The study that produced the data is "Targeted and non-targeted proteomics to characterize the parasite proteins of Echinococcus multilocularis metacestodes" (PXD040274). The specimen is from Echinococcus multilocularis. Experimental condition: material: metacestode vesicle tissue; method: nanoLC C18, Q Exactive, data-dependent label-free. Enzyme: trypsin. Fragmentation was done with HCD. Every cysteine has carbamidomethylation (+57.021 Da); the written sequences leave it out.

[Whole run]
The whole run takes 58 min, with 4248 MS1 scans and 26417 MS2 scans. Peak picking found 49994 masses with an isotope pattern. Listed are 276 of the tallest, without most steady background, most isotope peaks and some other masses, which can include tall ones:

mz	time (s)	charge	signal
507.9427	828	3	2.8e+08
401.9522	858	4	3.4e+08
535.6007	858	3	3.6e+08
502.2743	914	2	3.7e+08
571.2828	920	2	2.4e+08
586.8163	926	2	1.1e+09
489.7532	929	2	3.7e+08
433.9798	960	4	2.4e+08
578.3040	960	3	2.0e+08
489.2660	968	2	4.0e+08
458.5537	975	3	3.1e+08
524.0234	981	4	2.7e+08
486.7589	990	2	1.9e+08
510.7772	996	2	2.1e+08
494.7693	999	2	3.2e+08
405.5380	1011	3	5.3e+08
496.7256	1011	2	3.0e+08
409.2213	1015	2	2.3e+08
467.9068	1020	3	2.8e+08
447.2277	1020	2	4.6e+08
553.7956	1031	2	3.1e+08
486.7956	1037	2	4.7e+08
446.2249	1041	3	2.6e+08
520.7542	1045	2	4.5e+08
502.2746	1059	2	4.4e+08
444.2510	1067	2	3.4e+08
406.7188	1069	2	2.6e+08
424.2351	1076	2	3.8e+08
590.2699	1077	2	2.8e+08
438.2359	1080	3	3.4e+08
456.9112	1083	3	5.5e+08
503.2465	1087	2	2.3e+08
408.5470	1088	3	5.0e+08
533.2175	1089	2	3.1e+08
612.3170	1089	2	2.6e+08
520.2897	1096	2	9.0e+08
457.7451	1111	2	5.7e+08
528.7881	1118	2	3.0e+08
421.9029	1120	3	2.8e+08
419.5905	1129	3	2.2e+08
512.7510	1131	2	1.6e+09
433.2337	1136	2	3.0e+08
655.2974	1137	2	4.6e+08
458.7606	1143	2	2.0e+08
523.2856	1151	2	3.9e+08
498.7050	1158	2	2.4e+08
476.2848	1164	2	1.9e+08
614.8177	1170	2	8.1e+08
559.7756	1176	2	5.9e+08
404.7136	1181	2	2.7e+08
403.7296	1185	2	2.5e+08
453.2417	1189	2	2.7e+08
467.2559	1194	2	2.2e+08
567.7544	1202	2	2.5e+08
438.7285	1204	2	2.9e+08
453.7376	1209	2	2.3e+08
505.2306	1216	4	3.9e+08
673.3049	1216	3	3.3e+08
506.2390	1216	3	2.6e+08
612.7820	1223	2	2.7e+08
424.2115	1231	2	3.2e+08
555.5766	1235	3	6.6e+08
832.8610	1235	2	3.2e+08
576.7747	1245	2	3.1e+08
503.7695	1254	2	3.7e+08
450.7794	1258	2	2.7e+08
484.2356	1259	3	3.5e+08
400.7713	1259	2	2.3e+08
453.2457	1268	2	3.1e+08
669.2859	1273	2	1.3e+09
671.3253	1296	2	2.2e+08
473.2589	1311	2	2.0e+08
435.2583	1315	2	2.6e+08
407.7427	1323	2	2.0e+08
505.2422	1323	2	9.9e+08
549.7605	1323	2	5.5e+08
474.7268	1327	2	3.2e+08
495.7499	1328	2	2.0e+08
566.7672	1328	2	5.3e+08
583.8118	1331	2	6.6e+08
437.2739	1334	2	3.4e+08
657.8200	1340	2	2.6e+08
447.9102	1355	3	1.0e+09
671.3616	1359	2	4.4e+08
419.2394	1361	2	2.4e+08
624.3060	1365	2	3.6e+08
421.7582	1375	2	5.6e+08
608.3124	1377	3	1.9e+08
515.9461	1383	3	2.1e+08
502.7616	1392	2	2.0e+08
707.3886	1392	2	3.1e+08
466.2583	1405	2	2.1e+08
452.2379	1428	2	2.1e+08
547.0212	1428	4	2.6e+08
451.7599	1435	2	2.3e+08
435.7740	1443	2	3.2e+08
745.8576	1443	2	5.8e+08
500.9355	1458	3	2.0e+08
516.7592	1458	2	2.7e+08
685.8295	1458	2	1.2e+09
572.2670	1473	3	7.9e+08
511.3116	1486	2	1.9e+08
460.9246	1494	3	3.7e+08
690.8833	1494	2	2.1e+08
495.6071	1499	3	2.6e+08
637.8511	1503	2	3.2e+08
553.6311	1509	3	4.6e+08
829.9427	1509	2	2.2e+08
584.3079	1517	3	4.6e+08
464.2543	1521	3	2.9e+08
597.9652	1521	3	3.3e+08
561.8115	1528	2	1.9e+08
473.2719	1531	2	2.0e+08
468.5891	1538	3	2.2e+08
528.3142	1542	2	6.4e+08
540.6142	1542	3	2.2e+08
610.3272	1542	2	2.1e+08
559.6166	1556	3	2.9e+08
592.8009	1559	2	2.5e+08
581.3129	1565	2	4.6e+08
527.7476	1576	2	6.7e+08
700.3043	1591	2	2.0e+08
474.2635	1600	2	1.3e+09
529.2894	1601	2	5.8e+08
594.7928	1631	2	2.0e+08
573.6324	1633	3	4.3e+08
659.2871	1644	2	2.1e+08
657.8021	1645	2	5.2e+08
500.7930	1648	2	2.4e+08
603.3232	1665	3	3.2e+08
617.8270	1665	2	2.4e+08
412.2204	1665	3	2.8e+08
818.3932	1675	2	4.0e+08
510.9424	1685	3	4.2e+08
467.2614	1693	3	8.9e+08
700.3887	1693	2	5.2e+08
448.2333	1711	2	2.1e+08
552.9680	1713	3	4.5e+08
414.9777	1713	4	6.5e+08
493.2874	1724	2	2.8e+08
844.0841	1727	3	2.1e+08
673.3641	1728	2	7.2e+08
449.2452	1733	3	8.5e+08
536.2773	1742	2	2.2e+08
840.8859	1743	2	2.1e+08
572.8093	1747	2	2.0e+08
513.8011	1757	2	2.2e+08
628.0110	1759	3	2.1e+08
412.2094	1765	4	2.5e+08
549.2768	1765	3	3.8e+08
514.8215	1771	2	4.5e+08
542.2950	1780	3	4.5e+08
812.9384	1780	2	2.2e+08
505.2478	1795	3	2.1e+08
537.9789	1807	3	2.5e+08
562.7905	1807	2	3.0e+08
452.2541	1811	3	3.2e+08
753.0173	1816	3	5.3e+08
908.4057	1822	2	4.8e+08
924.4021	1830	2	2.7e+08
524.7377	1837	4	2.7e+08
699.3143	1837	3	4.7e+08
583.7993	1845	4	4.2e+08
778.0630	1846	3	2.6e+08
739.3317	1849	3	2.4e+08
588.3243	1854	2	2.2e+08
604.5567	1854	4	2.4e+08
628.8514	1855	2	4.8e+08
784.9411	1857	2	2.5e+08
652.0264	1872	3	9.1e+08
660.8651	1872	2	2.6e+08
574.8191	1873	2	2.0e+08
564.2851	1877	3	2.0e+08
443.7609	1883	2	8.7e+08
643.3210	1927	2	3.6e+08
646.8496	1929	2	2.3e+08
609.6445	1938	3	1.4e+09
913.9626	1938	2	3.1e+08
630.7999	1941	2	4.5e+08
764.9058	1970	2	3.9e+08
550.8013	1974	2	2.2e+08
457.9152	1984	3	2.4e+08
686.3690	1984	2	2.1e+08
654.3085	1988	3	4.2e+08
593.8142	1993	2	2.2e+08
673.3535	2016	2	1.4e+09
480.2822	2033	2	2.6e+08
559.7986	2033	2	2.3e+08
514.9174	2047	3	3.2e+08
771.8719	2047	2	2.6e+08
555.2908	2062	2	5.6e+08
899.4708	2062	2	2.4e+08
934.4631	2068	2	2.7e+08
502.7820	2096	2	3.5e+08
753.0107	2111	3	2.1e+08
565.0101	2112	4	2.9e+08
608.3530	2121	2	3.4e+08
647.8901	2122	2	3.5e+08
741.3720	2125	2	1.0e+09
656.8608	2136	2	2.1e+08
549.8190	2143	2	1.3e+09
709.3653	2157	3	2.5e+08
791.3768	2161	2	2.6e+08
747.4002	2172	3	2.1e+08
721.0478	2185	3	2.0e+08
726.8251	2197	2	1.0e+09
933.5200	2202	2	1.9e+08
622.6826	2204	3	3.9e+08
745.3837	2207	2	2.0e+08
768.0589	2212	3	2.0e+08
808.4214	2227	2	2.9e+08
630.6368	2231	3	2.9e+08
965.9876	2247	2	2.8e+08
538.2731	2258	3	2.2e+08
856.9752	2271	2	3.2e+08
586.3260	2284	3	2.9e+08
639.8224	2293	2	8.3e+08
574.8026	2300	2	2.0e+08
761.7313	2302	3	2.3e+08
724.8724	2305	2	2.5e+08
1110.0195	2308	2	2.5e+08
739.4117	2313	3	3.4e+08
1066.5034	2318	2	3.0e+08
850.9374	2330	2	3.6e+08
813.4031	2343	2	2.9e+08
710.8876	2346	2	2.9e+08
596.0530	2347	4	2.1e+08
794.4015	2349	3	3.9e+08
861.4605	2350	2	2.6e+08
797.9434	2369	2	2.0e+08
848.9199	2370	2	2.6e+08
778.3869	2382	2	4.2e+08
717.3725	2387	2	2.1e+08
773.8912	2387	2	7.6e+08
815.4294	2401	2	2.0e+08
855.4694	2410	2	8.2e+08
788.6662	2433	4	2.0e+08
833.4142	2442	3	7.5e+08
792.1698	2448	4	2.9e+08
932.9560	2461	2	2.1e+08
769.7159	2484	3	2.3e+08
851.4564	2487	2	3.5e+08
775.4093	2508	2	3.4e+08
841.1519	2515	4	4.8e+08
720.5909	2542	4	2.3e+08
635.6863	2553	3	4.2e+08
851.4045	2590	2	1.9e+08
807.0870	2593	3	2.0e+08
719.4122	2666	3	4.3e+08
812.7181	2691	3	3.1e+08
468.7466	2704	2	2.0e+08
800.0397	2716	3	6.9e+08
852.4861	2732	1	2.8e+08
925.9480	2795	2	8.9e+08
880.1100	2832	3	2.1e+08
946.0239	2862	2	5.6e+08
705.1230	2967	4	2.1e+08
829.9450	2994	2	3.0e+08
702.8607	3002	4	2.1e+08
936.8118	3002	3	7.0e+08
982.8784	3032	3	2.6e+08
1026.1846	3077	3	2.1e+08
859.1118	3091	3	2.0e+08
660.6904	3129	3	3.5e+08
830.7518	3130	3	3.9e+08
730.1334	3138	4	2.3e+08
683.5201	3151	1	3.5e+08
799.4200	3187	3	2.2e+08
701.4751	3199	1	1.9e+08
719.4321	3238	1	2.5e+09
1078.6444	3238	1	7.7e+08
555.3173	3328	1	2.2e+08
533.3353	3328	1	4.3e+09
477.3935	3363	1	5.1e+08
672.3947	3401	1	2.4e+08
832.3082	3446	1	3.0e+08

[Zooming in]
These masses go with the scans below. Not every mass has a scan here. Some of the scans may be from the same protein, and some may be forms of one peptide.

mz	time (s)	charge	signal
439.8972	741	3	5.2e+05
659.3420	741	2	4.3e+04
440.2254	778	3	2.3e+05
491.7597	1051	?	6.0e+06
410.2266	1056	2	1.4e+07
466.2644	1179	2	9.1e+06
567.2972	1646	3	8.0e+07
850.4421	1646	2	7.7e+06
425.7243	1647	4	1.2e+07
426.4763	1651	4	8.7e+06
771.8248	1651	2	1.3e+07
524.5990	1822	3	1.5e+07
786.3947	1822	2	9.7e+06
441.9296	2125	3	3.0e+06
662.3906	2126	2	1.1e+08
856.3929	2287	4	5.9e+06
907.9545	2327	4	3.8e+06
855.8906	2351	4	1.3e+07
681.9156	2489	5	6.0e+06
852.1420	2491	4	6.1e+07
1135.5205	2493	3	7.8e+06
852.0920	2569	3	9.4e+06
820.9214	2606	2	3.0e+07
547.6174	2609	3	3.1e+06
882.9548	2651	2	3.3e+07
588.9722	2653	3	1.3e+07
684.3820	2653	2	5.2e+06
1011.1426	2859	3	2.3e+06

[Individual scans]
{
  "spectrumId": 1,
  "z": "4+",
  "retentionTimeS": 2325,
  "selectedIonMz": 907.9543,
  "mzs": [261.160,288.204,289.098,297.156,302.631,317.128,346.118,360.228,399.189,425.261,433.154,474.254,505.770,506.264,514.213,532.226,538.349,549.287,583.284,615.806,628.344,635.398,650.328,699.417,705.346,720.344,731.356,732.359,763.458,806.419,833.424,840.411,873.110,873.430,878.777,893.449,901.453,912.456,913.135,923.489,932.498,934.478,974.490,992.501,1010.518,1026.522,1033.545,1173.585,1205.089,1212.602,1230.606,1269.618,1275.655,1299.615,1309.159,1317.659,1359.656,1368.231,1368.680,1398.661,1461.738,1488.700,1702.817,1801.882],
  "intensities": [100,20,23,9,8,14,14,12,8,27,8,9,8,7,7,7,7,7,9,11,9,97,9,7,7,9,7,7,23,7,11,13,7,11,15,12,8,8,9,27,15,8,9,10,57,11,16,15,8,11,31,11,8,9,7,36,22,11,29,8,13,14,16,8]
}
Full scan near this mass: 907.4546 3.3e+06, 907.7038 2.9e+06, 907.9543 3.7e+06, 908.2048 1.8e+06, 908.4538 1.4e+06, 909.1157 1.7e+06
Fragment matches:
ion	m/z
b2+	261.160
y2+	288.204
internal CQ	289.098
internal VGC	317.128
internal GCQ	346.118
b3+	360.228
y3+	425.261
internal GCQS	433.154
y8++	505.770
y4+	538.349
internal PNGSQV	583.284
y10++	615.806
y5+	635.398
b6+	705.346
y6+	763.458
b8-H2O+	873.430
y23+++	878.777
y15++	901.453
y24+++	912.456
y7+	923.489
y26+++	974.490
y8+	1010.518
y17++	1026.522
y9+	1173.585
y10-H2O+	1212.602
y10+	1230.606
y23-NH3++	1309.159
y23++	1317.659
y11+	1359.656
y12+	1488.700
y14+	1702.817
y15+	1801.882
Ranking:
1. FLVGCQSVTPNGSQVHLVTLEEGYSCQPLHLR via the M+3 peak (low)
2. FLVGCQSVTPN(deam)GSQVHLVTLEEGYSCQPLHLR via the M+2 peak (low)
3. FLVGCQSVTPNGSQ(deam)VHLVTLEEGYSCQPLHLR via the M+2 peak (very low)
Protein: Protein tssc1 (EmuJ_000534300, A0A068Y7A3)

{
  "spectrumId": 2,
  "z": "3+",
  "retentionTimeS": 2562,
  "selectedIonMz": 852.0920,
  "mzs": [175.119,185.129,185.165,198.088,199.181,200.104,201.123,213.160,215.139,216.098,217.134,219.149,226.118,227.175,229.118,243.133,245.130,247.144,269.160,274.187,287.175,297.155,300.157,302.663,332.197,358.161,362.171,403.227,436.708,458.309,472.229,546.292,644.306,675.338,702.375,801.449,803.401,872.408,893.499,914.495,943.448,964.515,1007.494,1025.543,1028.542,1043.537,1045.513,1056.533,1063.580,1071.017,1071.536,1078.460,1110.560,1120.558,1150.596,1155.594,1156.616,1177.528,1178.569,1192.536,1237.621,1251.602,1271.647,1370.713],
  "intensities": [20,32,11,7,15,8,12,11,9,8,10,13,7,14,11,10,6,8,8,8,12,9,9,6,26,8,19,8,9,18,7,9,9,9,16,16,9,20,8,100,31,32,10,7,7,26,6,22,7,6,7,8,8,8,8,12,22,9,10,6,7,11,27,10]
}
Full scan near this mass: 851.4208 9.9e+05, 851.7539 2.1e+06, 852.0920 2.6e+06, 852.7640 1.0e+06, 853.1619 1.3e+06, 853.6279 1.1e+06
Fragment matches:
ion	m/z
y1+	175.119
b3-H2O+	198.088
b3+	216.098
y5++	287.175
b4-H2O+	297.155
internal LAD	300.157
internal FLA	332.197
y4+	458.309
b12-H2O++	644.306
y6+	702.375
y7+	801.449
y8+	964.515
y9+	1063.580
y18++	1071.017
y19++	1120.558
b11+	1192.536
Ranking:
1. GGTVVNDDRMFLADVYVEDGIIR (very high)
Protein: dihydropyrimidinase (EmuJ_000953400, A0A068YBB3)

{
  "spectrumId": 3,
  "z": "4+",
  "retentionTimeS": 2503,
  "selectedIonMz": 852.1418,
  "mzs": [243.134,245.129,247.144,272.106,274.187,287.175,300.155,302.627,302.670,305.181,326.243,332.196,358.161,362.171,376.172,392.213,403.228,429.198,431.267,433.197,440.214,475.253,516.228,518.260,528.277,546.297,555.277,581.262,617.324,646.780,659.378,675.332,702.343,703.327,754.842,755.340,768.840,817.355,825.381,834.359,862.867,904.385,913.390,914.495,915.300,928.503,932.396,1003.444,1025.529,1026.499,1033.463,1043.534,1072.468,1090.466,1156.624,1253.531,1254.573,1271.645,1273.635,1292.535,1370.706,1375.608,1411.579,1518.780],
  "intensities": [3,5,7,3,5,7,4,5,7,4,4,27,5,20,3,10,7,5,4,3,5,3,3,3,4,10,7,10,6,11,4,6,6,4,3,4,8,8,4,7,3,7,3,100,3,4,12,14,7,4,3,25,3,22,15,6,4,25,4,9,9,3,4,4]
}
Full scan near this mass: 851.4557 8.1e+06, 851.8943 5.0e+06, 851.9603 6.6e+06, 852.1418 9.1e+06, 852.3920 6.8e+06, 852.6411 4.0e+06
Fragment matches:
ion	m/z
y3+	305.181
b3+	326.243
y4+	392.213
y5+	555.277
y6+	702.343
y8+	932.396
y10+	1090.466
y11+	1253.531
Ranking:
1. LVIPGGIDSHTHMQMPFMGTYSADDFYSGTK via the M+2 peak (high)
Protein: dihydropyrimidinase (EmuJ_000953400, A0A068YBB3)

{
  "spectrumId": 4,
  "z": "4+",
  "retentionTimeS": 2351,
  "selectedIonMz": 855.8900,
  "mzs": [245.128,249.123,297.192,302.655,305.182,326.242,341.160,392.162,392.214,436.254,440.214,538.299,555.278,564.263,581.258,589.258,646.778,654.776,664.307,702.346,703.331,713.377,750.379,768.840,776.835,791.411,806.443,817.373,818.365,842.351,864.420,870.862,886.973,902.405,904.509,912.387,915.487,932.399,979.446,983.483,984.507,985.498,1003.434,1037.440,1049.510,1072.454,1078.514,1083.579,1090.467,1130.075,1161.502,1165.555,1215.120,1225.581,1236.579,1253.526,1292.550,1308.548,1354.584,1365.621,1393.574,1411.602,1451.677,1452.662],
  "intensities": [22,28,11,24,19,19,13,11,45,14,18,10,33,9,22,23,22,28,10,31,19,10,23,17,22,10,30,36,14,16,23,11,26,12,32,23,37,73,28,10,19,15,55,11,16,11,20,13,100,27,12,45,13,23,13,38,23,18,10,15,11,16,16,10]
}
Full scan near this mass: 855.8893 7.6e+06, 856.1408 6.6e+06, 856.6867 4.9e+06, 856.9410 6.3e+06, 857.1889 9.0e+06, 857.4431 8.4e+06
Fragment matches:
ion	m/z
y3+	305.182
b3+	326.242
y4+	392.214
internal PGGID	440.214
y5+	555.278
y6+	702.346
y7+	817.373
y8+	932.399
y9+	1003.434
y10-H2O+	1072.454
y10+	1090.467
y11+	1253.526
y12+	1354.584
y13+	1411.602
Ranking:
1. LVIPGGIDSHTHM(ox)QMPFMGTYSADDFYSGTK via the M+1 peak (low)
2. LVIPGGIDSHTHMQM(ox)PFMGTYSADDFYSGTK via the M+1 peak (very low)
3. LVIPGGIDSHTHMQMPFM(ox)GTYSADDFYSGTK via the M+1 peak (very low)
Protein: dihydropyrimidinase (EmuJ_000953400, A0A068YBB3)

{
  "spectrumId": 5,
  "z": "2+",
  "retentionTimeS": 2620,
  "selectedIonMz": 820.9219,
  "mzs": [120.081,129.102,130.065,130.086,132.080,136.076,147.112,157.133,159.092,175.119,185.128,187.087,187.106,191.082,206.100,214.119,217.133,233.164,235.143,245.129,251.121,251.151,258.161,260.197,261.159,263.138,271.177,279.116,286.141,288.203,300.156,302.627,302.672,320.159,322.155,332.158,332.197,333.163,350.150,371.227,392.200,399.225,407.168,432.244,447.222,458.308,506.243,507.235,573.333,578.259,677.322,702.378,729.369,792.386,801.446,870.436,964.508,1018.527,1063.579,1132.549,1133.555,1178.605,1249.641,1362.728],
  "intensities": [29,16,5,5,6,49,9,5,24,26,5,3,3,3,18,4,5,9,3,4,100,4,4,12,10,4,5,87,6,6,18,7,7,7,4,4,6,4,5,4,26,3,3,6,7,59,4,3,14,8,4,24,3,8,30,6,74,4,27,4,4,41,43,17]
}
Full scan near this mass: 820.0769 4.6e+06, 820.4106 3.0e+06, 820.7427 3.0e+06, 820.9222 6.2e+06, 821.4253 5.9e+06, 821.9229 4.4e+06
Compared with scan 2, the neutral mass is about 913.42 Da lighter. The peaks in common include that scan's y1+, y4+, y6+, y7+, y8+ and y9+. Moved by the same mass: that scan's b11+ to 279.116 (b2+ here).
Fragment matches:
ion	m/z
immonium F	120.081
immonium Y	136.076
internal LA-CO	157.133
y1+	175.119
internal LA	185.128
internal FL-CO	233.164
internal VY-CO	235.143
a2+	251.121
internal FL	261.159
internal VY	263.138
y2-NH3+	271.177
b2+	279.116
internal ADV	286.141
y2+	288.203
internal LAD	300.156
internal FLA	332.197
b3+	392.200
internal LADV	399.225
internal FLAD	447.222
y4+	458.308
y5+	573.333
b5+	578.259
y6+	702.378
y7+	801.446
y8+	964.508
y9+	1063.579
y10+	1178.605
y11+	1249.641
y12+	1362.728
Ranking:
1. MFLADVYVEDGIIR (very high)
Protein: dihydropyrimidinase (EmuJ_000953400, A0A068YBB3)

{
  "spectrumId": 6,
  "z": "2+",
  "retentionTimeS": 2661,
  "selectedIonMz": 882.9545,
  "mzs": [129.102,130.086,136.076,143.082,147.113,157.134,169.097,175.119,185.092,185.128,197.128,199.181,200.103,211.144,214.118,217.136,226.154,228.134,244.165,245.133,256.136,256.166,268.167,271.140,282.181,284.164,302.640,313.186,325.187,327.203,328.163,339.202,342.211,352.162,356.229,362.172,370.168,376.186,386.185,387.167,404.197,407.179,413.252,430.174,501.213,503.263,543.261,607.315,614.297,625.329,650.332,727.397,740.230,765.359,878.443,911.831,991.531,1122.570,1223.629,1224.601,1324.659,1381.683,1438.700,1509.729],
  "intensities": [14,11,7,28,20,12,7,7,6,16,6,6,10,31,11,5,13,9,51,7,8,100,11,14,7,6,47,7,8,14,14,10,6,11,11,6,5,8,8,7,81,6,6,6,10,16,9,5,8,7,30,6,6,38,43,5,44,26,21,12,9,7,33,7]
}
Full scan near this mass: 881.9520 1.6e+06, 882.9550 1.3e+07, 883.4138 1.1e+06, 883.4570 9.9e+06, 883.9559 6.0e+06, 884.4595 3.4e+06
Fragment matches:
ion	m/z
y1-H2O+	129.102
y1-NH3+	130.086
b2+	143.082
y1+	147.113
internal AL-CO	157.134
internal AL	185.128
internal MI-CO	217.136
y2-H2O+	226.154
y2+	244.165
internal MI	245.133
b3+	256.166
internal ALAG	313.186
b4+	327.203
internal DFV	362.172
internal IDF	376.186
y3-H2O+	386.185
y3-NH3+	387.167
y3+	404.197
y4+	503.263
b8-H2O+	625.329
y5+	650.332
y6+	765.359
y7+	878.443
y8+	991.531
y9+	1122.570
y11+	1324.659
y12+	1381.683
y13+	1438.700
y14+	1509.729
Ranking:
1. AALAGGTTMIIDFVCPK (very high)
Protein: dihydropyrimidinase (EmuJ_000953400, A0A068YBB3)

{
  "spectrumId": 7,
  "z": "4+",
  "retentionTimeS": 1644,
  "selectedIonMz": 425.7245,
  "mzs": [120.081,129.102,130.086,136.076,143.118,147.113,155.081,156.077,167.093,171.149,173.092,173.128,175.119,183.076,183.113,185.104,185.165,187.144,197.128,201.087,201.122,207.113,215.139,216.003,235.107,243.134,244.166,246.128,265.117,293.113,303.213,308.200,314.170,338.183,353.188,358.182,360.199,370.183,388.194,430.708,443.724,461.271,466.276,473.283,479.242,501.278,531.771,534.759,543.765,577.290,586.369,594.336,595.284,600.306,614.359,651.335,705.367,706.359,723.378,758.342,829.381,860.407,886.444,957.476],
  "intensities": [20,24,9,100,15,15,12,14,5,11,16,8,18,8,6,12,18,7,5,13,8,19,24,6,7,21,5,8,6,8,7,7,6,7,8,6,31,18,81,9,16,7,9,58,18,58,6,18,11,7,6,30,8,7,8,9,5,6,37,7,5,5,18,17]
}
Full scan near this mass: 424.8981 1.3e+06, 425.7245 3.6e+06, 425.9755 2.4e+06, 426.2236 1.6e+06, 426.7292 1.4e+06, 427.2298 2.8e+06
Fragment matches:
ion	m/z
y1-H2O+	129.102
y1-NH3+	130.086
immonium Y	136.076
y1+	147.113
internal EA-CO	173.092
internal SI-CO	173.128
internal EA-H2O	183.076
internal SI-H2O	183.113
internal EA	201.087
internal SI	201.122
internal AY-CO	207.113
internal LE-CO	215.139
internal AY	235.107
internal LE	243.134
internal YE-CO	265.117
internal YE	293.113
y2+	303.213
internal LEA	314.170
y5-H2O++	353.188
a4+	360.199
b4-H2O+	370.183
b4+	388.194
y6++	443.724
y3+	466.276
a5+	473.283
y7++	479.242
b5+	501.278
y8-H2O++	534.759
y8++	543.765
a6+	586.369
y4+	594.336
y9++	600.306
b6+	614.359
y5-H2O+	705.367
y5+	723.378
y6+	886.444
y7+	957.476
Ranking:
1. RGSSILEAYEQYRK (very high)
Protein: dihydropyrimidinase (EmuJ_000953400, A0A068YBB3)

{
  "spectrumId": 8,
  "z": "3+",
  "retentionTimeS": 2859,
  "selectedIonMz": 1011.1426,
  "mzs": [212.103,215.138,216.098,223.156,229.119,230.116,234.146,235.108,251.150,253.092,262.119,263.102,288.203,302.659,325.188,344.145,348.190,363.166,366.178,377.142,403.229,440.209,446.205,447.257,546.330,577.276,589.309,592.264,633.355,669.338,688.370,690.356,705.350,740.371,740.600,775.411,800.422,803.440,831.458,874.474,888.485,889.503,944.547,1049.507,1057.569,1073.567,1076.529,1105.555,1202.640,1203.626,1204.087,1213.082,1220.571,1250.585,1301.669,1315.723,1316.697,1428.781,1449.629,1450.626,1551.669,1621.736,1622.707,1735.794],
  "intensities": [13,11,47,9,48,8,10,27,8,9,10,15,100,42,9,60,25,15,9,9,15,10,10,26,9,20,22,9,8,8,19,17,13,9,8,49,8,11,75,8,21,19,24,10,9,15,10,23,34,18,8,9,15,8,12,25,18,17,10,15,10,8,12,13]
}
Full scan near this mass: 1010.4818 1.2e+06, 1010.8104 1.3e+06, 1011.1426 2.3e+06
Fragment matches:
ion	m/z
internal ATG-H2O	212.103
internal TGG	216.098
b2+	229.119
internal ATG	230.116
y2+	288.203
b3+	344.145
internal LDH	366.178
y3+	403.229
y4+	589.309
y5+	688.370
b13++	740.371
y6+	775.411
y7+	888.485
y9+	1105.555
y22-H2O++	1204.087
y22++	1213.082
y10+	1220.571
y13+	1449.629
y13+ isotope	1450.626
y15+	1621.736
Ranking:
1. DIDFNPN(deam)LDHILATGGDDGCLSVWDLR via the M+2 peak (low)
2. DIDFNPNLDHILATGGDDGCLSVWDLR via the M+3 peak (very low)
3. DIDFN(deam)PNLDHILATGGDDGCLSVWDLR via the M+2 peak (very low)
Protein: Protein tssc1 (EmuJ_000534300, A0A068Y7A3)

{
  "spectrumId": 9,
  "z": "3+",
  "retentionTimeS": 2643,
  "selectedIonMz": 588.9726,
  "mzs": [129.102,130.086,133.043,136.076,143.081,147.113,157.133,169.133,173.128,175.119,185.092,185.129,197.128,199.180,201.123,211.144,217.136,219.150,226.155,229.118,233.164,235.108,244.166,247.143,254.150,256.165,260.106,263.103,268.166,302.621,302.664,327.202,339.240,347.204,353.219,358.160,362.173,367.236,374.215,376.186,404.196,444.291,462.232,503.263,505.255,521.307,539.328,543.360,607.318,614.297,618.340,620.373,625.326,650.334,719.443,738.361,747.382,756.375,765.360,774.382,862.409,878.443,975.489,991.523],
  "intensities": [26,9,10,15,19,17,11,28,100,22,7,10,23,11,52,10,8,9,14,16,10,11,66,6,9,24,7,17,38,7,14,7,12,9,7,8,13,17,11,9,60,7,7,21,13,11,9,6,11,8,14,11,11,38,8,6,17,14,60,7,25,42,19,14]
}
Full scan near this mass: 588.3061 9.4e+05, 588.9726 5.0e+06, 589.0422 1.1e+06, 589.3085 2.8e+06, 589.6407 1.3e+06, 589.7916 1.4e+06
The same neutral mass as scan 6, in a different charge state and at about the same time. The peaks in common include scan 6's y1+, y2+, y3+, y4+, y5+, y6+, y7+ and y8+.
Fragment matches:
ion	m/z
y1-H2O+	129.102
y1-NH3+	130.086
immonium C(cam)	133.043
b2+	143.081
y1+	147.113
y2-H2O+	226.155
y2+	244.166
b3+	256.165
b4+	327.202
internal DFV	362.173
internal IDF	376.186
y3+	404.196
y4+	503.263
b8-H2O+	625.326
y5+	650.334
b9-H2O+	756.375
y6+	765.360
b9+	774.382
y7+	878.443
y8+	991.523
Ranking:
1. AALAGGTTMIIDFVCPK (very high)
Protein: dihydropyrimidinase (EmuJ_000953400, A0A068YBB3)

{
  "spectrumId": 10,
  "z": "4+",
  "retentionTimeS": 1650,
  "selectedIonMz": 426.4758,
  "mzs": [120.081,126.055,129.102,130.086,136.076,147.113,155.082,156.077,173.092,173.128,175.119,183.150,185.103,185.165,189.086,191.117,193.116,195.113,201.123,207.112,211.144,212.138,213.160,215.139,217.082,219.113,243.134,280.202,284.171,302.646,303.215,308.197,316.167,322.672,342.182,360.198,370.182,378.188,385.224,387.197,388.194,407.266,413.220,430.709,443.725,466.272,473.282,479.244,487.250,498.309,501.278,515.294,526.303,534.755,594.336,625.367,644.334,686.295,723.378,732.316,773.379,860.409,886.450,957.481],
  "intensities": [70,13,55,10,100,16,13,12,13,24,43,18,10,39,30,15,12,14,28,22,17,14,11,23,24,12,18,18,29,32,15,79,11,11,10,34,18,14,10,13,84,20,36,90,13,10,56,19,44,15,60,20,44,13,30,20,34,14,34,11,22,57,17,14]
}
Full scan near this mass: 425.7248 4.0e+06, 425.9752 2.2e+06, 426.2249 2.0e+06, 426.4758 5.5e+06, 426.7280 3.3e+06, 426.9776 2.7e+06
Fragment matches:
ion	m/z
y1-H2O+	129.102
y1-NH3+	130.086
immonium Y	136.076
y1+	147.113
y2+	303.215
a4+	360.198
b4-H2O+	370.182
b4+	388.194
y6++	443.725
y3+	466.272
a5+	473.282
y7++	479.244
b5+	501.278
y8-H2O++	534.755
y4+	594.336
y5+	723.378
y6+	886.450
y7+	957.481
Ranking:
1. RGSSILEAYEQYRK via the M+3 peak (very high)
Protein: dihydropyrimidinase (EmuJ_000953400, A0A068YBB3)

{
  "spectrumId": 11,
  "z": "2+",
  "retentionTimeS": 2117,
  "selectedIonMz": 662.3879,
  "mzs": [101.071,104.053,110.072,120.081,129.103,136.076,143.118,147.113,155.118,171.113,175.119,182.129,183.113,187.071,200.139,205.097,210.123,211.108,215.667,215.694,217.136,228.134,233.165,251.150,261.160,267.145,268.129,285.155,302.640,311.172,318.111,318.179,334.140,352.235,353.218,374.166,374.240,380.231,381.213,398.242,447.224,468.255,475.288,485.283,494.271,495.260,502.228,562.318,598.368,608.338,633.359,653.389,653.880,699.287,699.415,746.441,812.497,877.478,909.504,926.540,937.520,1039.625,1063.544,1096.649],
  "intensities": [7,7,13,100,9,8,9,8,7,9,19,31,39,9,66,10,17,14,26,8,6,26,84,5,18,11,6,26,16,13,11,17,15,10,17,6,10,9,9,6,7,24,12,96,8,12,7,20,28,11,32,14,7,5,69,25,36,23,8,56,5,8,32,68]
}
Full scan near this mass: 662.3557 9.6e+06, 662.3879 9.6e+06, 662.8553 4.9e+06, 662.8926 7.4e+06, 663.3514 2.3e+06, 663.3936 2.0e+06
Fragment matches:
ion	m/z
a1+	101.071
internal GL-CO	143.118
internal GL	171.113
y1+	175.119
a2+	200.139
b2-H2O+	210.123
b2-NH3+	211.108
b2+	228.134
b3-H2O+	267.145
b3-NH3+	268.129
b3+	285.155
internal PGGV	311.172
b4-H2O+	380.231
b4-NH3+	381.213
b4+	398.242
y5-NH3+	468.255
y5+	485.283
b5-H2O+	494.271
b5-NH3+	495.260
y6+	598.368
b6-NH3+	608.338
prec-H2O++	653.389
prec-NH3++	653.880
y7+	699.415
y8+	812.497
y9+	926.540
y10+	1039.625
y11+	1096.649
Ranking:
1. QVGLNLTIPGGVR (very high)
Protein: dihydropyrimidinase (EmuJ_000953400, A0A068YBB3)

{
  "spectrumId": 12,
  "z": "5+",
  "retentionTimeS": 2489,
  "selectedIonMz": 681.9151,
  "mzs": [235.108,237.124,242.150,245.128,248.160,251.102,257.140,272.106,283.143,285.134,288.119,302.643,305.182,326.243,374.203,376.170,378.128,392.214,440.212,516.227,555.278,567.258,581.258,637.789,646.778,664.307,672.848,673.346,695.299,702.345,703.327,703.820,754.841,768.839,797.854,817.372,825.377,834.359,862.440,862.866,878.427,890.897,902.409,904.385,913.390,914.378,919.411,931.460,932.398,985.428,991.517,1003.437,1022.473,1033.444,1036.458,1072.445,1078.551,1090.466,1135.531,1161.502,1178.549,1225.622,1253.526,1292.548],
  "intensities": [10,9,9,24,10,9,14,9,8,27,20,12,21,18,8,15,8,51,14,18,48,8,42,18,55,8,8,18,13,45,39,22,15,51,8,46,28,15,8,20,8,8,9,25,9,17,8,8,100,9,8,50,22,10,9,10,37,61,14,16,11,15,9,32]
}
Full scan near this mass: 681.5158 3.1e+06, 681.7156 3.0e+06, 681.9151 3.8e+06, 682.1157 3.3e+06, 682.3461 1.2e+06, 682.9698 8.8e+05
Fragment matches:
ion	m/z
y2+	248.160
y3+	305.182
b3+	326.243
y4-H2O+	374.203
internal HTH	376.170
internal DDF	378.128
y4+	392.214
internal PGGID	440.212
y5+	555.278
y6+	702.345
y7+	817.372
b17++	931.460
y8+	932.398
y9-H2O+	985.428
y9+	1003.437
y10+	1090.466
y11+	1253.526
Ranking:
1. LVIPGGIDSHTHMQMPFMGTYSADDFYSGTK via the M+2 peak (high)
Protein: dihydropyrimidinase (EmuJ_000953400, A0A068YBB3)

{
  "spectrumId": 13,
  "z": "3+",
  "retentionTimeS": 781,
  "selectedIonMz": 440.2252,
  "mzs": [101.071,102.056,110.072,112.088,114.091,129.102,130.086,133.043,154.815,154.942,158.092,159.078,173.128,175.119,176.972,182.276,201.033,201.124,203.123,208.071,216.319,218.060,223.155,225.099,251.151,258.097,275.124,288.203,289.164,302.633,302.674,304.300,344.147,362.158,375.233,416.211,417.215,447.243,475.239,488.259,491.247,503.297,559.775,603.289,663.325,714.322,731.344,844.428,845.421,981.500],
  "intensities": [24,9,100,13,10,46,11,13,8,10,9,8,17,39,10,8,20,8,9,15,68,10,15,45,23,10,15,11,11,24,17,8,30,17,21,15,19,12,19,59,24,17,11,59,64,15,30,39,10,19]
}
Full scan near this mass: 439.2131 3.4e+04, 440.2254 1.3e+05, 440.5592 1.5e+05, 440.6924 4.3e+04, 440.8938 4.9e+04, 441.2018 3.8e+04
Fragment matches:
ion	m/z
immonium Q	101.071
immonium H	110.072
immonium R-NH3	112.088
y1-NH3+	158.092
a2+	173.128
y1+	175.119
b2+	201.124
internal HL-CO	223.155
internal SH	225.099
internal HL	251.151
internal HH	275.124
y2+	289.164
internal SHH-H2O	344.147
internal SHH	362.158
b7++	416.211
y3+	417.215
a4+	447.243
b4+	475.239
y4+	488.259
y8++	491.247
y9++	559.775
y5+	603.289
y6-NH3+	714.322
y6+	731.344
y7+	844.428
y8+	981.500
Ranking:
1. LSHHLQN(deam)AQNR (high)
Protein: dihydropyrimidinase (EmuJ_000953400, A0A068YBB3)

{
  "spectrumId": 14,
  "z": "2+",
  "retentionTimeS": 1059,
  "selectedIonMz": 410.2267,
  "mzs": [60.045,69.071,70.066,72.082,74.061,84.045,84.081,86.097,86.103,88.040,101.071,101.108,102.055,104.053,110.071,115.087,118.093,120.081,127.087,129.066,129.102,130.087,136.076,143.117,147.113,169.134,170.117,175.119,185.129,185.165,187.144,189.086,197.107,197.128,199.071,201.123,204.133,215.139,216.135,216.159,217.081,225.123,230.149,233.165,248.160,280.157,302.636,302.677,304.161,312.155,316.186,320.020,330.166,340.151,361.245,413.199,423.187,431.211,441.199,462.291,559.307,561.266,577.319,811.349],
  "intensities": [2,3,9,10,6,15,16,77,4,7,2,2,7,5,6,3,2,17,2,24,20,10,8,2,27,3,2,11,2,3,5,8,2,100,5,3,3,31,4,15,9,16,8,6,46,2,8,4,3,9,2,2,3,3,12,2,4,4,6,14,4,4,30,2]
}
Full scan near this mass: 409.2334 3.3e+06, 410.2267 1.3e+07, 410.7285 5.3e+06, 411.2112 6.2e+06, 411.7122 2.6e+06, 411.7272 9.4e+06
Fragment matches: none made
Ranking: unassigned

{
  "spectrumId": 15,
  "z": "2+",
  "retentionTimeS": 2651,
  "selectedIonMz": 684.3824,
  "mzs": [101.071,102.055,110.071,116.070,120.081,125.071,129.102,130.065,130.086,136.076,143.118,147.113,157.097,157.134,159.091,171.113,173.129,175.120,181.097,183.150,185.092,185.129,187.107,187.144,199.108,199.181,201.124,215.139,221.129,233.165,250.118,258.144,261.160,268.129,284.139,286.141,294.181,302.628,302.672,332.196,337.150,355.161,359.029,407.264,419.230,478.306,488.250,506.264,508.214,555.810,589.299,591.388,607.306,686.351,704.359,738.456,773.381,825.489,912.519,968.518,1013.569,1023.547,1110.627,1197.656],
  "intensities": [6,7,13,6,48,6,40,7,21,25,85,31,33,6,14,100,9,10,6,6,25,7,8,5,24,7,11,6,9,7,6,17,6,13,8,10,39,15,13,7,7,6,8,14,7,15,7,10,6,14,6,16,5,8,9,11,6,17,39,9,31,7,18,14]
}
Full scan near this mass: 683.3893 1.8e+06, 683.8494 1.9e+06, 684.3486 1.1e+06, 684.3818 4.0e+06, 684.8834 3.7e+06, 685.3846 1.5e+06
Fragment matches:
ion	m/z
immonium F	120.081
y1-H2O+	129.102
y1-NH3+	130.086
a2+	143.118
y1+	147.113
internal SP-CO	157.097
internal LA-CO	157.134
b2+	171.113
internal PT-H2O	181.097
internal SP	185.092
internal LA	185.129
internal VS	187.107
internal PT	199.108
internal FL-CO	233.165
b3+	258.144
internal FL	261.160
internal SPT-H2O	268.129
internal SPT	286.141
y2+	294.181
internal FLA	332.196
y3+	407.264
internal SFLA	419.230
y4+	478.306
y10++	555.810
y5+	591.388
y6+	738.456
y7+	825.489
y8+	912.519
y9+	1013.569
y10+	1110.627
y11+	1197.656
Ranking:
1. AVSPTSSFLAIFK (very high)
Protein: Protein tssc1 (EmuJ_000534300, A0A068Y7A3)

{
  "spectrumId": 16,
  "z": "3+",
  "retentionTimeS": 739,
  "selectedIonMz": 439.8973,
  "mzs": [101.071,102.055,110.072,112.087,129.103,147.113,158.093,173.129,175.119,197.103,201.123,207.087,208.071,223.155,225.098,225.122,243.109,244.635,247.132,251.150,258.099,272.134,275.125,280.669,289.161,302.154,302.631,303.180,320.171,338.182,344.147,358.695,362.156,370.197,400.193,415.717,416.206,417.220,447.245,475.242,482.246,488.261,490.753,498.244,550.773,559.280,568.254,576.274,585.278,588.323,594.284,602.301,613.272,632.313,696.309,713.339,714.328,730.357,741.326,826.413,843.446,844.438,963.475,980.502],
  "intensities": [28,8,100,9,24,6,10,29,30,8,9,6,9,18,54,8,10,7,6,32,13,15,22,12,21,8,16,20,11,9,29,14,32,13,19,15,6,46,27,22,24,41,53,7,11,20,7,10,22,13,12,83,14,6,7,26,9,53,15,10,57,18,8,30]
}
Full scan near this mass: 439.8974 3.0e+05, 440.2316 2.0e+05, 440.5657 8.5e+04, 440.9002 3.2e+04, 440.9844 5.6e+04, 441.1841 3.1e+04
Relative to scan 13, the neutral mass is about 0.98 Da lighter. Shared peaks include scan 13's b2+, b4+, y1+, y2+, y3+ and y4+. Moved by the same mass, divided by the ion's charge: scan 13's b7++ to 415.717, y5+ to 602.301, y6+ to 730.357, y7+ to 843.446, y8+ to 980.502.
Fragment matches:
ion	m/z
immonium Q	101.071
immonium H	110.072
immonium R-NH3	112.087
y1-NH3+	158.093
a2+	173.129
y1+	175.119
internal SH-CO	197.103
b2+	201.123
internal SH-H2O	207.087
internal HL-CO	223.155
internal SH	225.098
internal QN	243.109
y4++	244.635
internal HH-CO	247.132
internal HL	251.150
y2-NH3+	272.134
internal HH	275.125
y2+	289.161
b3-H2O+	320.171
b3+	338.182
internal SHH-H2O	344.147
b6++	358.695
internal SHH	362.156
y3-NH3+	400.193
b7++	415.717
y3+	417.220
a4+	447.245
b4+	475.242
y8-NH3++	482.246
y4+	488.261
y8++	490.753
y9-NH3++	550.773
y9++	559.280
y5-NH3+	585.278
b5+	588.323
y10-NH3++	594.284
y5+	602.301
y6-NH3+	713.339
y6+	730.357
y7-NH3+	826.413
y7+	843.446
y8-NH3+	963.475
y8+	980.502
Ranking:
1. LSHHLQNAQNR (very high)
Protein: dihydropyrimidinase (EmuJ_000953400, A0A068YBB3)

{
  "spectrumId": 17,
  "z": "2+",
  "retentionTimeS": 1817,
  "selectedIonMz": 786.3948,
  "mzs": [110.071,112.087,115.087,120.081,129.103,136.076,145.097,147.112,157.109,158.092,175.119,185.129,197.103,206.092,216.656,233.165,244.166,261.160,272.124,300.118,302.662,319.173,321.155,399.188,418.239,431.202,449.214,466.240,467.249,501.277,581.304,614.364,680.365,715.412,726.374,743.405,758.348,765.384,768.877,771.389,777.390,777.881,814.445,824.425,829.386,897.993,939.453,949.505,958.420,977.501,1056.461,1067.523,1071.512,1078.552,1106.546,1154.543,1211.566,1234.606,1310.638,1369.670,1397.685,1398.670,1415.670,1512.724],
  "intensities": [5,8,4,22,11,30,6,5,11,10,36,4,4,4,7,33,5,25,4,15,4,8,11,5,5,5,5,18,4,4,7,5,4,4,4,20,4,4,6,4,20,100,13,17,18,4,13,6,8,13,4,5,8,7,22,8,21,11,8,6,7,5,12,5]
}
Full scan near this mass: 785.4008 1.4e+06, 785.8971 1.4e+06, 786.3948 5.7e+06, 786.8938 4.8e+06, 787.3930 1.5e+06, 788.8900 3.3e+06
Compared with scan 7, the neutral mass is about 128.09 Da lighter. Shared peaks include that scan's b5+ and b6+. Moved by the same mass: that scan's y2+ to 175.119 (y1+ here), y4+ to 466.240 (y3+ here), y6+ to 758.348 (y5+ here), y7+ to 829.386 (y6+ here).
Fragment matches:
ion	m/z
immonium R-NH3	112.087
immonium Y	136.076
y1-H2O+	157.109
y1-NH3+	158.092
y1+	175.119
b2-NH3+	197.103
y2-NH3+	321.155
y3-NH3+	449.214
y3+	466.240
b5+	501.277
b6+	614.364
a7+	715.412
b7-NH3+	726.374
b7+	743.405
y5+	758.348
prec-H2O++	777.390
prec-NH3++	777.881
b8+	814.445
y6+	829.386
a9+	949.505
y7+	958.420
b9+	977.501
y8+	1071.512
a10+	1078.552
b10+	1106.546
b11+	1234.606
a12+	1369.670
b12+	1397.685
y12-NH3+	1398.670
y12+	1415.670
Ranking:
1. RGSSILEAYEQYR (very high)
Protein: dihydropyrimidinase (EmuJ_000953400, A0A068YBB3)

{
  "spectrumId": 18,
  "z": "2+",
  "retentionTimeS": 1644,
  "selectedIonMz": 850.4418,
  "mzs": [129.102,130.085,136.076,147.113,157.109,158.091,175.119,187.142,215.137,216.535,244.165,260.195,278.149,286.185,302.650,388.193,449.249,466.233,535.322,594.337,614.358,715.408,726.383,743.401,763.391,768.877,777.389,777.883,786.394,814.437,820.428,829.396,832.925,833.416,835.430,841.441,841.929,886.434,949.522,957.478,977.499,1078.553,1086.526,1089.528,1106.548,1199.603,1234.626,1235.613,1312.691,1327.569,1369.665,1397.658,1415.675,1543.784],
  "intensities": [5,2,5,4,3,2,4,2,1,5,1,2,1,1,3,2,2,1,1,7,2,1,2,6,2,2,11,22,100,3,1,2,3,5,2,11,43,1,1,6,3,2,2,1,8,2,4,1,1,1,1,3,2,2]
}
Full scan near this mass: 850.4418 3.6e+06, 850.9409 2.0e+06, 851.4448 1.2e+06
Same neutral mass as scan 7, at another charge and at about the same time. The peaks in common include that scan's b4+, b6+, y1+, y4+, y6+ and y7+.
Fragment matches:
ion	m/z
y1-H2O+	129.102
y1-NH3+	130.085
immonium Y	136.076
y1+	147.113
y2-NH3+	286.185
b4+	388.193
y3-NH3+	449.249
y4+	594.337
b6+	614.358
a7+	715.408
b7-NH3+	726.383
b7+	743.401
y13-H2O++	763.391
b13-NH3++	768.877
b13++	777.389
b8+	814.437
prec-H2O++	841.441
prec-NH3++	841.929
y6+	886.434
y7+	957.478
b9+	977.499
a10+	1078.553
y8+	1086.526
b10-NH3+	1089.528
b10+	1106.548
y9+	1199.603
b11+	1234.626
y10+	1312.691
a12+	1369.665
b12+	1397.658
y13+	1543.784
Ranking:
1. RGSSILEAYEQYRK (very high)
Protein: dihydropyrimidinase (EmuJ_000953400, A0A068YBB3)

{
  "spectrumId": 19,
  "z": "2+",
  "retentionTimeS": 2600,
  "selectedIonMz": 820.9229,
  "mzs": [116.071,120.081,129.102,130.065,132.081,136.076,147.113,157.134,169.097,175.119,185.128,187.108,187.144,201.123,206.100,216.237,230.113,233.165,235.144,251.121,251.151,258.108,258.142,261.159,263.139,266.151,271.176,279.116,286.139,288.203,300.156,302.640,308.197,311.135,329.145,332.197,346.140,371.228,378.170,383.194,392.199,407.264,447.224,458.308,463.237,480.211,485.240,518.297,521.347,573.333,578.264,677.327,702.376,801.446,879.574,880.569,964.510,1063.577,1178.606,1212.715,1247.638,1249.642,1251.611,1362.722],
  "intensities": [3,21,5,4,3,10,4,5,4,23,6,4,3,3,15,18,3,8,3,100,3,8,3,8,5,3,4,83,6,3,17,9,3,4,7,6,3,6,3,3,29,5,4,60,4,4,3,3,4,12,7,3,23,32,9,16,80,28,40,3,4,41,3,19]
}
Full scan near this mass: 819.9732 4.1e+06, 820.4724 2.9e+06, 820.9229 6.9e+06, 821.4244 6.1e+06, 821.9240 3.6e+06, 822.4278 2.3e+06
The same precursor as scan 5 and at about the same time. The peaks in common include scan 5's y5+, y6+, y7+, y8+, y9+, y10+, y11+ and y12+.
Fragment matches:
ion	m/z
immonium F	120.081
immonium Y	136.076
internal LA-CO	157.134
y1+	175.119
internal LA	185.128
internal FL-CO	233.165
internal VY-CO	235.144
a2+	251.121
internal FL	261.159
internal VY	263.139
y2-NH3+	271.176
b2+	279.116
internal ADV	286.139
y2+	288.203
internal LAD	300.156
internal FLA	332.197
b3+	392.199
internal FLAD	447.224
y4+	458.308
b4+	463.237
y5+	573.333
b5+	578.264
b6+	677.327
y6+	702.376
y7+	801.446
y8+	964.510
y9+	1063.577
y10+	1178.606
y11+	1249.642
y12+	1362.722
Ranking:
1. MFLADVYVEDGIIR (very high)
Protein: dihydropyrimidinase (EmuJ_000953400, A0A068YBB3)

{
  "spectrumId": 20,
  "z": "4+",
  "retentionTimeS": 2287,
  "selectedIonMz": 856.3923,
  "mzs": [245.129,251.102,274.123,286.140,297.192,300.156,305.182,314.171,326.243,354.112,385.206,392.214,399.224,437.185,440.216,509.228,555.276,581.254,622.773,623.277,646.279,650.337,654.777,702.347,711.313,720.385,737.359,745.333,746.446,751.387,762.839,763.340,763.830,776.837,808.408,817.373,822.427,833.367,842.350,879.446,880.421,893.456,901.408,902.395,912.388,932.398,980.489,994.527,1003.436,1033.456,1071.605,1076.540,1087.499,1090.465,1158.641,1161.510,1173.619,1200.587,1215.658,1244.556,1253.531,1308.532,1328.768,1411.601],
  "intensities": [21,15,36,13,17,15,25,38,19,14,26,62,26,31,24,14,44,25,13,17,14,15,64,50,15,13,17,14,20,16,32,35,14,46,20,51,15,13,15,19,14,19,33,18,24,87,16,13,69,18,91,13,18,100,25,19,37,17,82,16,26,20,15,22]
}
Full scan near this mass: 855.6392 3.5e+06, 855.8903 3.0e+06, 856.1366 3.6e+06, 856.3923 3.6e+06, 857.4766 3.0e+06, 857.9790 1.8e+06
Fragment matches:
ion	m/z
internal GID	286.140
y3+	305.182
b3+	326.243
y4+	392.214
internal FMGT	437.185
internal PGGID	440.216
y5+	555.276
y6+	702.347
y7+	817.373
y8+	932.398
y9+	1003.436
y10+	1090.465
y11+	1253.531
y13+	1411.601
Ranking:
1. LVIPGGIDSHTHM(ox)QMPFMGTYSADDFYSGTK via the M+3 peak (very low)
2. LVIPGGIDSHTHMQM(ox)PFMGTYSADDFYSGTK via the M+3 peak (very low)
3. LVIPGGIDSHTHMQMPFM(ox)GTYSADDFYSGTK via the M+3 peak (very low)
Protein: dihydropyrimidinase (EmuJ_000953400, A0A068YBB3)

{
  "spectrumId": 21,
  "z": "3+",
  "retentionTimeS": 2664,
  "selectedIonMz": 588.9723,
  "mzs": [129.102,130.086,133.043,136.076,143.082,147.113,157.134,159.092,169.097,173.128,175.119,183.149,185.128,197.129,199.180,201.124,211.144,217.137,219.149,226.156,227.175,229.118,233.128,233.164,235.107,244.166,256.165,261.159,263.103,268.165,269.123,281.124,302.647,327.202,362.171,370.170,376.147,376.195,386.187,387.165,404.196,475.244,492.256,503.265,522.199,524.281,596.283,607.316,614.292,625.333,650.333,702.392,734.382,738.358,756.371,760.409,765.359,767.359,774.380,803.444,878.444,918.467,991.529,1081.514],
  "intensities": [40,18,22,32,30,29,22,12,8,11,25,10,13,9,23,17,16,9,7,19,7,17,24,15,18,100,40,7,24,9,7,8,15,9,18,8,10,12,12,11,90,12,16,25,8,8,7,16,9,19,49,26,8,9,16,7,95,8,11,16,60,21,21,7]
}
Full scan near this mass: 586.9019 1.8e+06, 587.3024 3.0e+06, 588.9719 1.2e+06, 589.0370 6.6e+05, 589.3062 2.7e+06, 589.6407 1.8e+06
Same neutral mass as scan 6, at another charge and at about the same time. The peaks in common include scan 6's y1+, y2+, y3+, y4+, y5+, y6+, y7+ and y8+.
Fragment matches:
ion	m/z
y1-H2O+	129.102
y1-NH3+	130.086
immonium C(cam)	133.043
b2+	143.082
y1+	147.113
internal AL-CO	157.134
internal AL	185.128
internal II-CO	199.180
internal ID-CO	201.124
y2-H2O+	226.156
internal II	227.175
internal ID	229.118
internal DF-CO	235.107
y2+	244.166
b3+	256.165
internal DF	263.103
b4+	327.202
internal DFV	362.171
y3-H2O+	386.187
y3+	404.196
y4+	503.265
internal DFVC	522.199
b7-H2O+	524.281
b8-H2O+	625.333
y5+	650.333
b9-H2O+	756.371
y6+	765.359
b9+	774.380
y7+	878.444
y8+	991.529
Ranking:
1. AALAGGTTMIIDFVCPK (very high)
Protein: dihydropyrimidinase (EmuJ_000953400, A0A068YBB3)

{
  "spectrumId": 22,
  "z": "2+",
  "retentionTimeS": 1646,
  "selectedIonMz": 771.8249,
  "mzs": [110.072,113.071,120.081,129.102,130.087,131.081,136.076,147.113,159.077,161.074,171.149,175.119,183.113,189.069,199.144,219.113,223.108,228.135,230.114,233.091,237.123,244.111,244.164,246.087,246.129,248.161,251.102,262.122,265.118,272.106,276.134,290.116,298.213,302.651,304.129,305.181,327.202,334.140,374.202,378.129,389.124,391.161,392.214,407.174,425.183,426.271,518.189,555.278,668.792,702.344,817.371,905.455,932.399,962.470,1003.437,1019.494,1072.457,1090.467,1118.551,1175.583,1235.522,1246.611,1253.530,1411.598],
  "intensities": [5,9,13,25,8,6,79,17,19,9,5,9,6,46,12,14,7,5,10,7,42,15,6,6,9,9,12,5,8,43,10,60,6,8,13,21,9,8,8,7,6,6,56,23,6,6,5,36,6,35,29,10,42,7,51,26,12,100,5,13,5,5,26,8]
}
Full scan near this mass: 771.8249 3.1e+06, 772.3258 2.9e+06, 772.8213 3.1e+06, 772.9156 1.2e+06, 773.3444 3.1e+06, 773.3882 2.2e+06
Fragment matches:
ion	m/z
immonium F	120.081
y1-H2O+	129.102
y1-NH3+	130.087
internal GT-CO	131.081
immonium Y	136.076
y1+	147.113
internal GT	159.077
a2+	161.074
b2+	189.069
internal YS-CO	223.108
internal YS-H2O	233.091
internal TY-CO	237.123
y2+	248.161
internal YS	251.102
a3+	262.122
internal TY	265.118
b3-H2O+	272.106
b3+	290.116
y3+	305.181
y4-H2O+	374.202
internal DDF	378.129
y4+	392.214
y5+	555.278
y12-H2O++	668.792
y6+	702.344
y7+	817.371
y8+	932.399
y9+	1003.437
y10-H2O+	1072.457
y10+	1090.467
y11-H2O+	1235.522
y11+	1253.530
y13+	1411.598
Ranking:
1. MGTYSADDFYSGTK (very high)
Protein: dihydropyrimidinase (EmuJ_000953400, A0A068YBB3)

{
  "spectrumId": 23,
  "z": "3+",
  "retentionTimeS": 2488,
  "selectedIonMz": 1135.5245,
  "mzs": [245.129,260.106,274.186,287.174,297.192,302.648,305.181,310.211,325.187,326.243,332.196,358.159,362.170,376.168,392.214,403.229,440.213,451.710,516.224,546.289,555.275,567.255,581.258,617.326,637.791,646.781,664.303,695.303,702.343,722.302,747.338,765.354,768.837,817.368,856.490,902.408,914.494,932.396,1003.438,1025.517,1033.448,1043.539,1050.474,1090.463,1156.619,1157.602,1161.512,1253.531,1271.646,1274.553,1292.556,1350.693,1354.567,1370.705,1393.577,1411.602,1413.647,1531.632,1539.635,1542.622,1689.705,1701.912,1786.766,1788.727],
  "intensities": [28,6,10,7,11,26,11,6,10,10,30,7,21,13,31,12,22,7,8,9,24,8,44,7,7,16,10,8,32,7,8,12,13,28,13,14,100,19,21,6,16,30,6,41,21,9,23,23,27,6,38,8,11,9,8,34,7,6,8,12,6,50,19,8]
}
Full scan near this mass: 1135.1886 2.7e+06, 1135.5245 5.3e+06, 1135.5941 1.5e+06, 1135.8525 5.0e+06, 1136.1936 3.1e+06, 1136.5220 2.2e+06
Fragment matches:
ion	m/z
y3-H2O+	287.174
y3+	305.181
internal VIP	310.211
internal IPGG	325.187
b3+	326.243
internal MPF	376.168
y4+	392.214
internal PGGID	440.213
y5+	555.275
y6+	702.343
y7+	817.368
y8+	932.396
y9+	1003.438
y10+	1090.463
y11+	1253.531
y12+	1354.567
y13-H2O+	1393.577
y13+	1411.602
y28++	1539.635
y14+	1542.622
y15+	1689.705
y16+	1786.766
Ranking:
1. LVIPGGIDSHTHMQMPFMGTYSADDFYSGTK via the M+1 peak (very high)
Protein: dihydropyrimidinase (EmuJ_000953400, A0A068YBB3)

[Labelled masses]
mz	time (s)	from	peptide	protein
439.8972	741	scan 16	LSHHLQNAQNR	dihydropyrimidinase (A0A068YBB3)
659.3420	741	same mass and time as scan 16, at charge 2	LSHHLQNAQNR	dihydropyrimidinase (A0A068YBB3)
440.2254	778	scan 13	LSHHLQN(deam)AQNR	dihydropyrimidinase (A0A068YBB3)
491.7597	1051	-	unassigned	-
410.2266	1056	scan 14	unassigned	-
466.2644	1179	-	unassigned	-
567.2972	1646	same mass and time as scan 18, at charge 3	RGSSILEAYEQYRK	dihydropyrimidinase (A0A068YBB3)
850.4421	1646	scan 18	RGSSILEAYEQYRK	dihydropyrimidinase (A0A068YBB3)
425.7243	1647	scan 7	RGSSILEAYEQYRK	dihydropyrimidinase (A0A068YBB3)
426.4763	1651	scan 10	RGSSILEAYEQYRK via the M+3 peak	dihydropyrimidinase (A0A068YBB3)
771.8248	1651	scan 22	MGTYSADDFYSGTK	dihydropyrimidinase (A0A068YBB3)
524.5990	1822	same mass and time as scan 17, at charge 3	RGSSILEAYEQYR	dihydropyrimidinase (A0A068YBB3)
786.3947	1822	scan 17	RGSSILEAYEQYR	dihydropyrimidinase (A0A068YBB3)
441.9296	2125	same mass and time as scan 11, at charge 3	QVGLNLTIPGGVR	dihydropyrimidinase (A0A068YBB3)
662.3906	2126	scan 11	QVGLNLTIPGGVR	dihydropyrimidinase (A0A068YBB3)
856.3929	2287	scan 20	LVIPGGIDSHTHM(ox)QMPFMGTYSADDFYSGTK via the M+3 peak (site uncertain)	dihydropyrimidinase (A0A068YBB3)
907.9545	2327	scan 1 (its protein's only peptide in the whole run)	FLVGCQSVTPNGSQVHLVTLEEGYSCQPLHLR via the M+3 peak (uncertain)	Protein tssc1 (A0A068Y7A3) (rests on one peptide)
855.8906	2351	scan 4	LVIPGGIDSHTHM(ox)QMPFMGTYSADDFYSGTK via the M+1 peak (site uncertain)	dihydropyrimidinase (A0A068YBB3)
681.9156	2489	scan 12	LVIPGGIDSHTHMQMPFMGTYSADDFYSGTK via the M+2 peak	dihydropyrimidinase (A0A068YBB3)
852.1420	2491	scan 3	LVIPGGIDSHTHMQMPFMGTYSADDFYSGTK via the M+2 peak	dihydropyrimidinase (A0A068YBB3)
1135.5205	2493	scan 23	LVIPGGIDSHTHMQMPFMGTYSADDFYSGTK via the M+1 peak	dihydropyrimidinase (A0A068YBB3)
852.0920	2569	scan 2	GGTVVNDDRMFLADVYVEDGIIR	dihydropyrimidinase (A0A068YBB3)
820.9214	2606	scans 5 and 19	MFLADVYVEDGIIR	dihydropyrimidinase (A0A068YBB3)
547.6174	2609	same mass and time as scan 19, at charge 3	MFLADVYVEDGIIR	dihydropyrimidinase (A0A068YBB3)
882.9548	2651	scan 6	AALAGGTTMIIDFVCPK	dihydropyrimidinase (A0A068YBB3)
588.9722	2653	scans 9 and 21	AALAGGTTMIIDFVCPK	dihydropyrimidinase (A0A068YBB3)
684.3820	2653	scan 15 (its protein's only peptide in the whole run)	AVSPTSSFLAIFK	Protein tssc1 (A0A068Y7A3) (rests on one peptide)
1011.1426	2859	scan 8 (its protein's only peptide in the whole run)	DIDFNPN(deam)LDHILATGGDDGCLSVWDLR via the M+2 peak (uncertain)	Protein tssc1 (A0A068Y7A3) (rests on one peptide)

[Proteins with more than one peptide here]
- Scans 1, 8 and 15: 3 peptides of Protein tssc1 (EmuJ_000534300, A0A068Y7A3). These scans cover residues 50-81, 204-216 and 294-320 of its 523 residues.
- Scans 2, 3, 4, 5, 6, 7, 9, 10, 11, 12, 13, 16, 17, 18, 19, 20, 21, 22 and 23: 9 peptides of dihydropyrimidinase (EmuJ_000953400, A0A068YBB3). These scans cover residues 13-23, 28-63 and 71-132 of its 594 residues.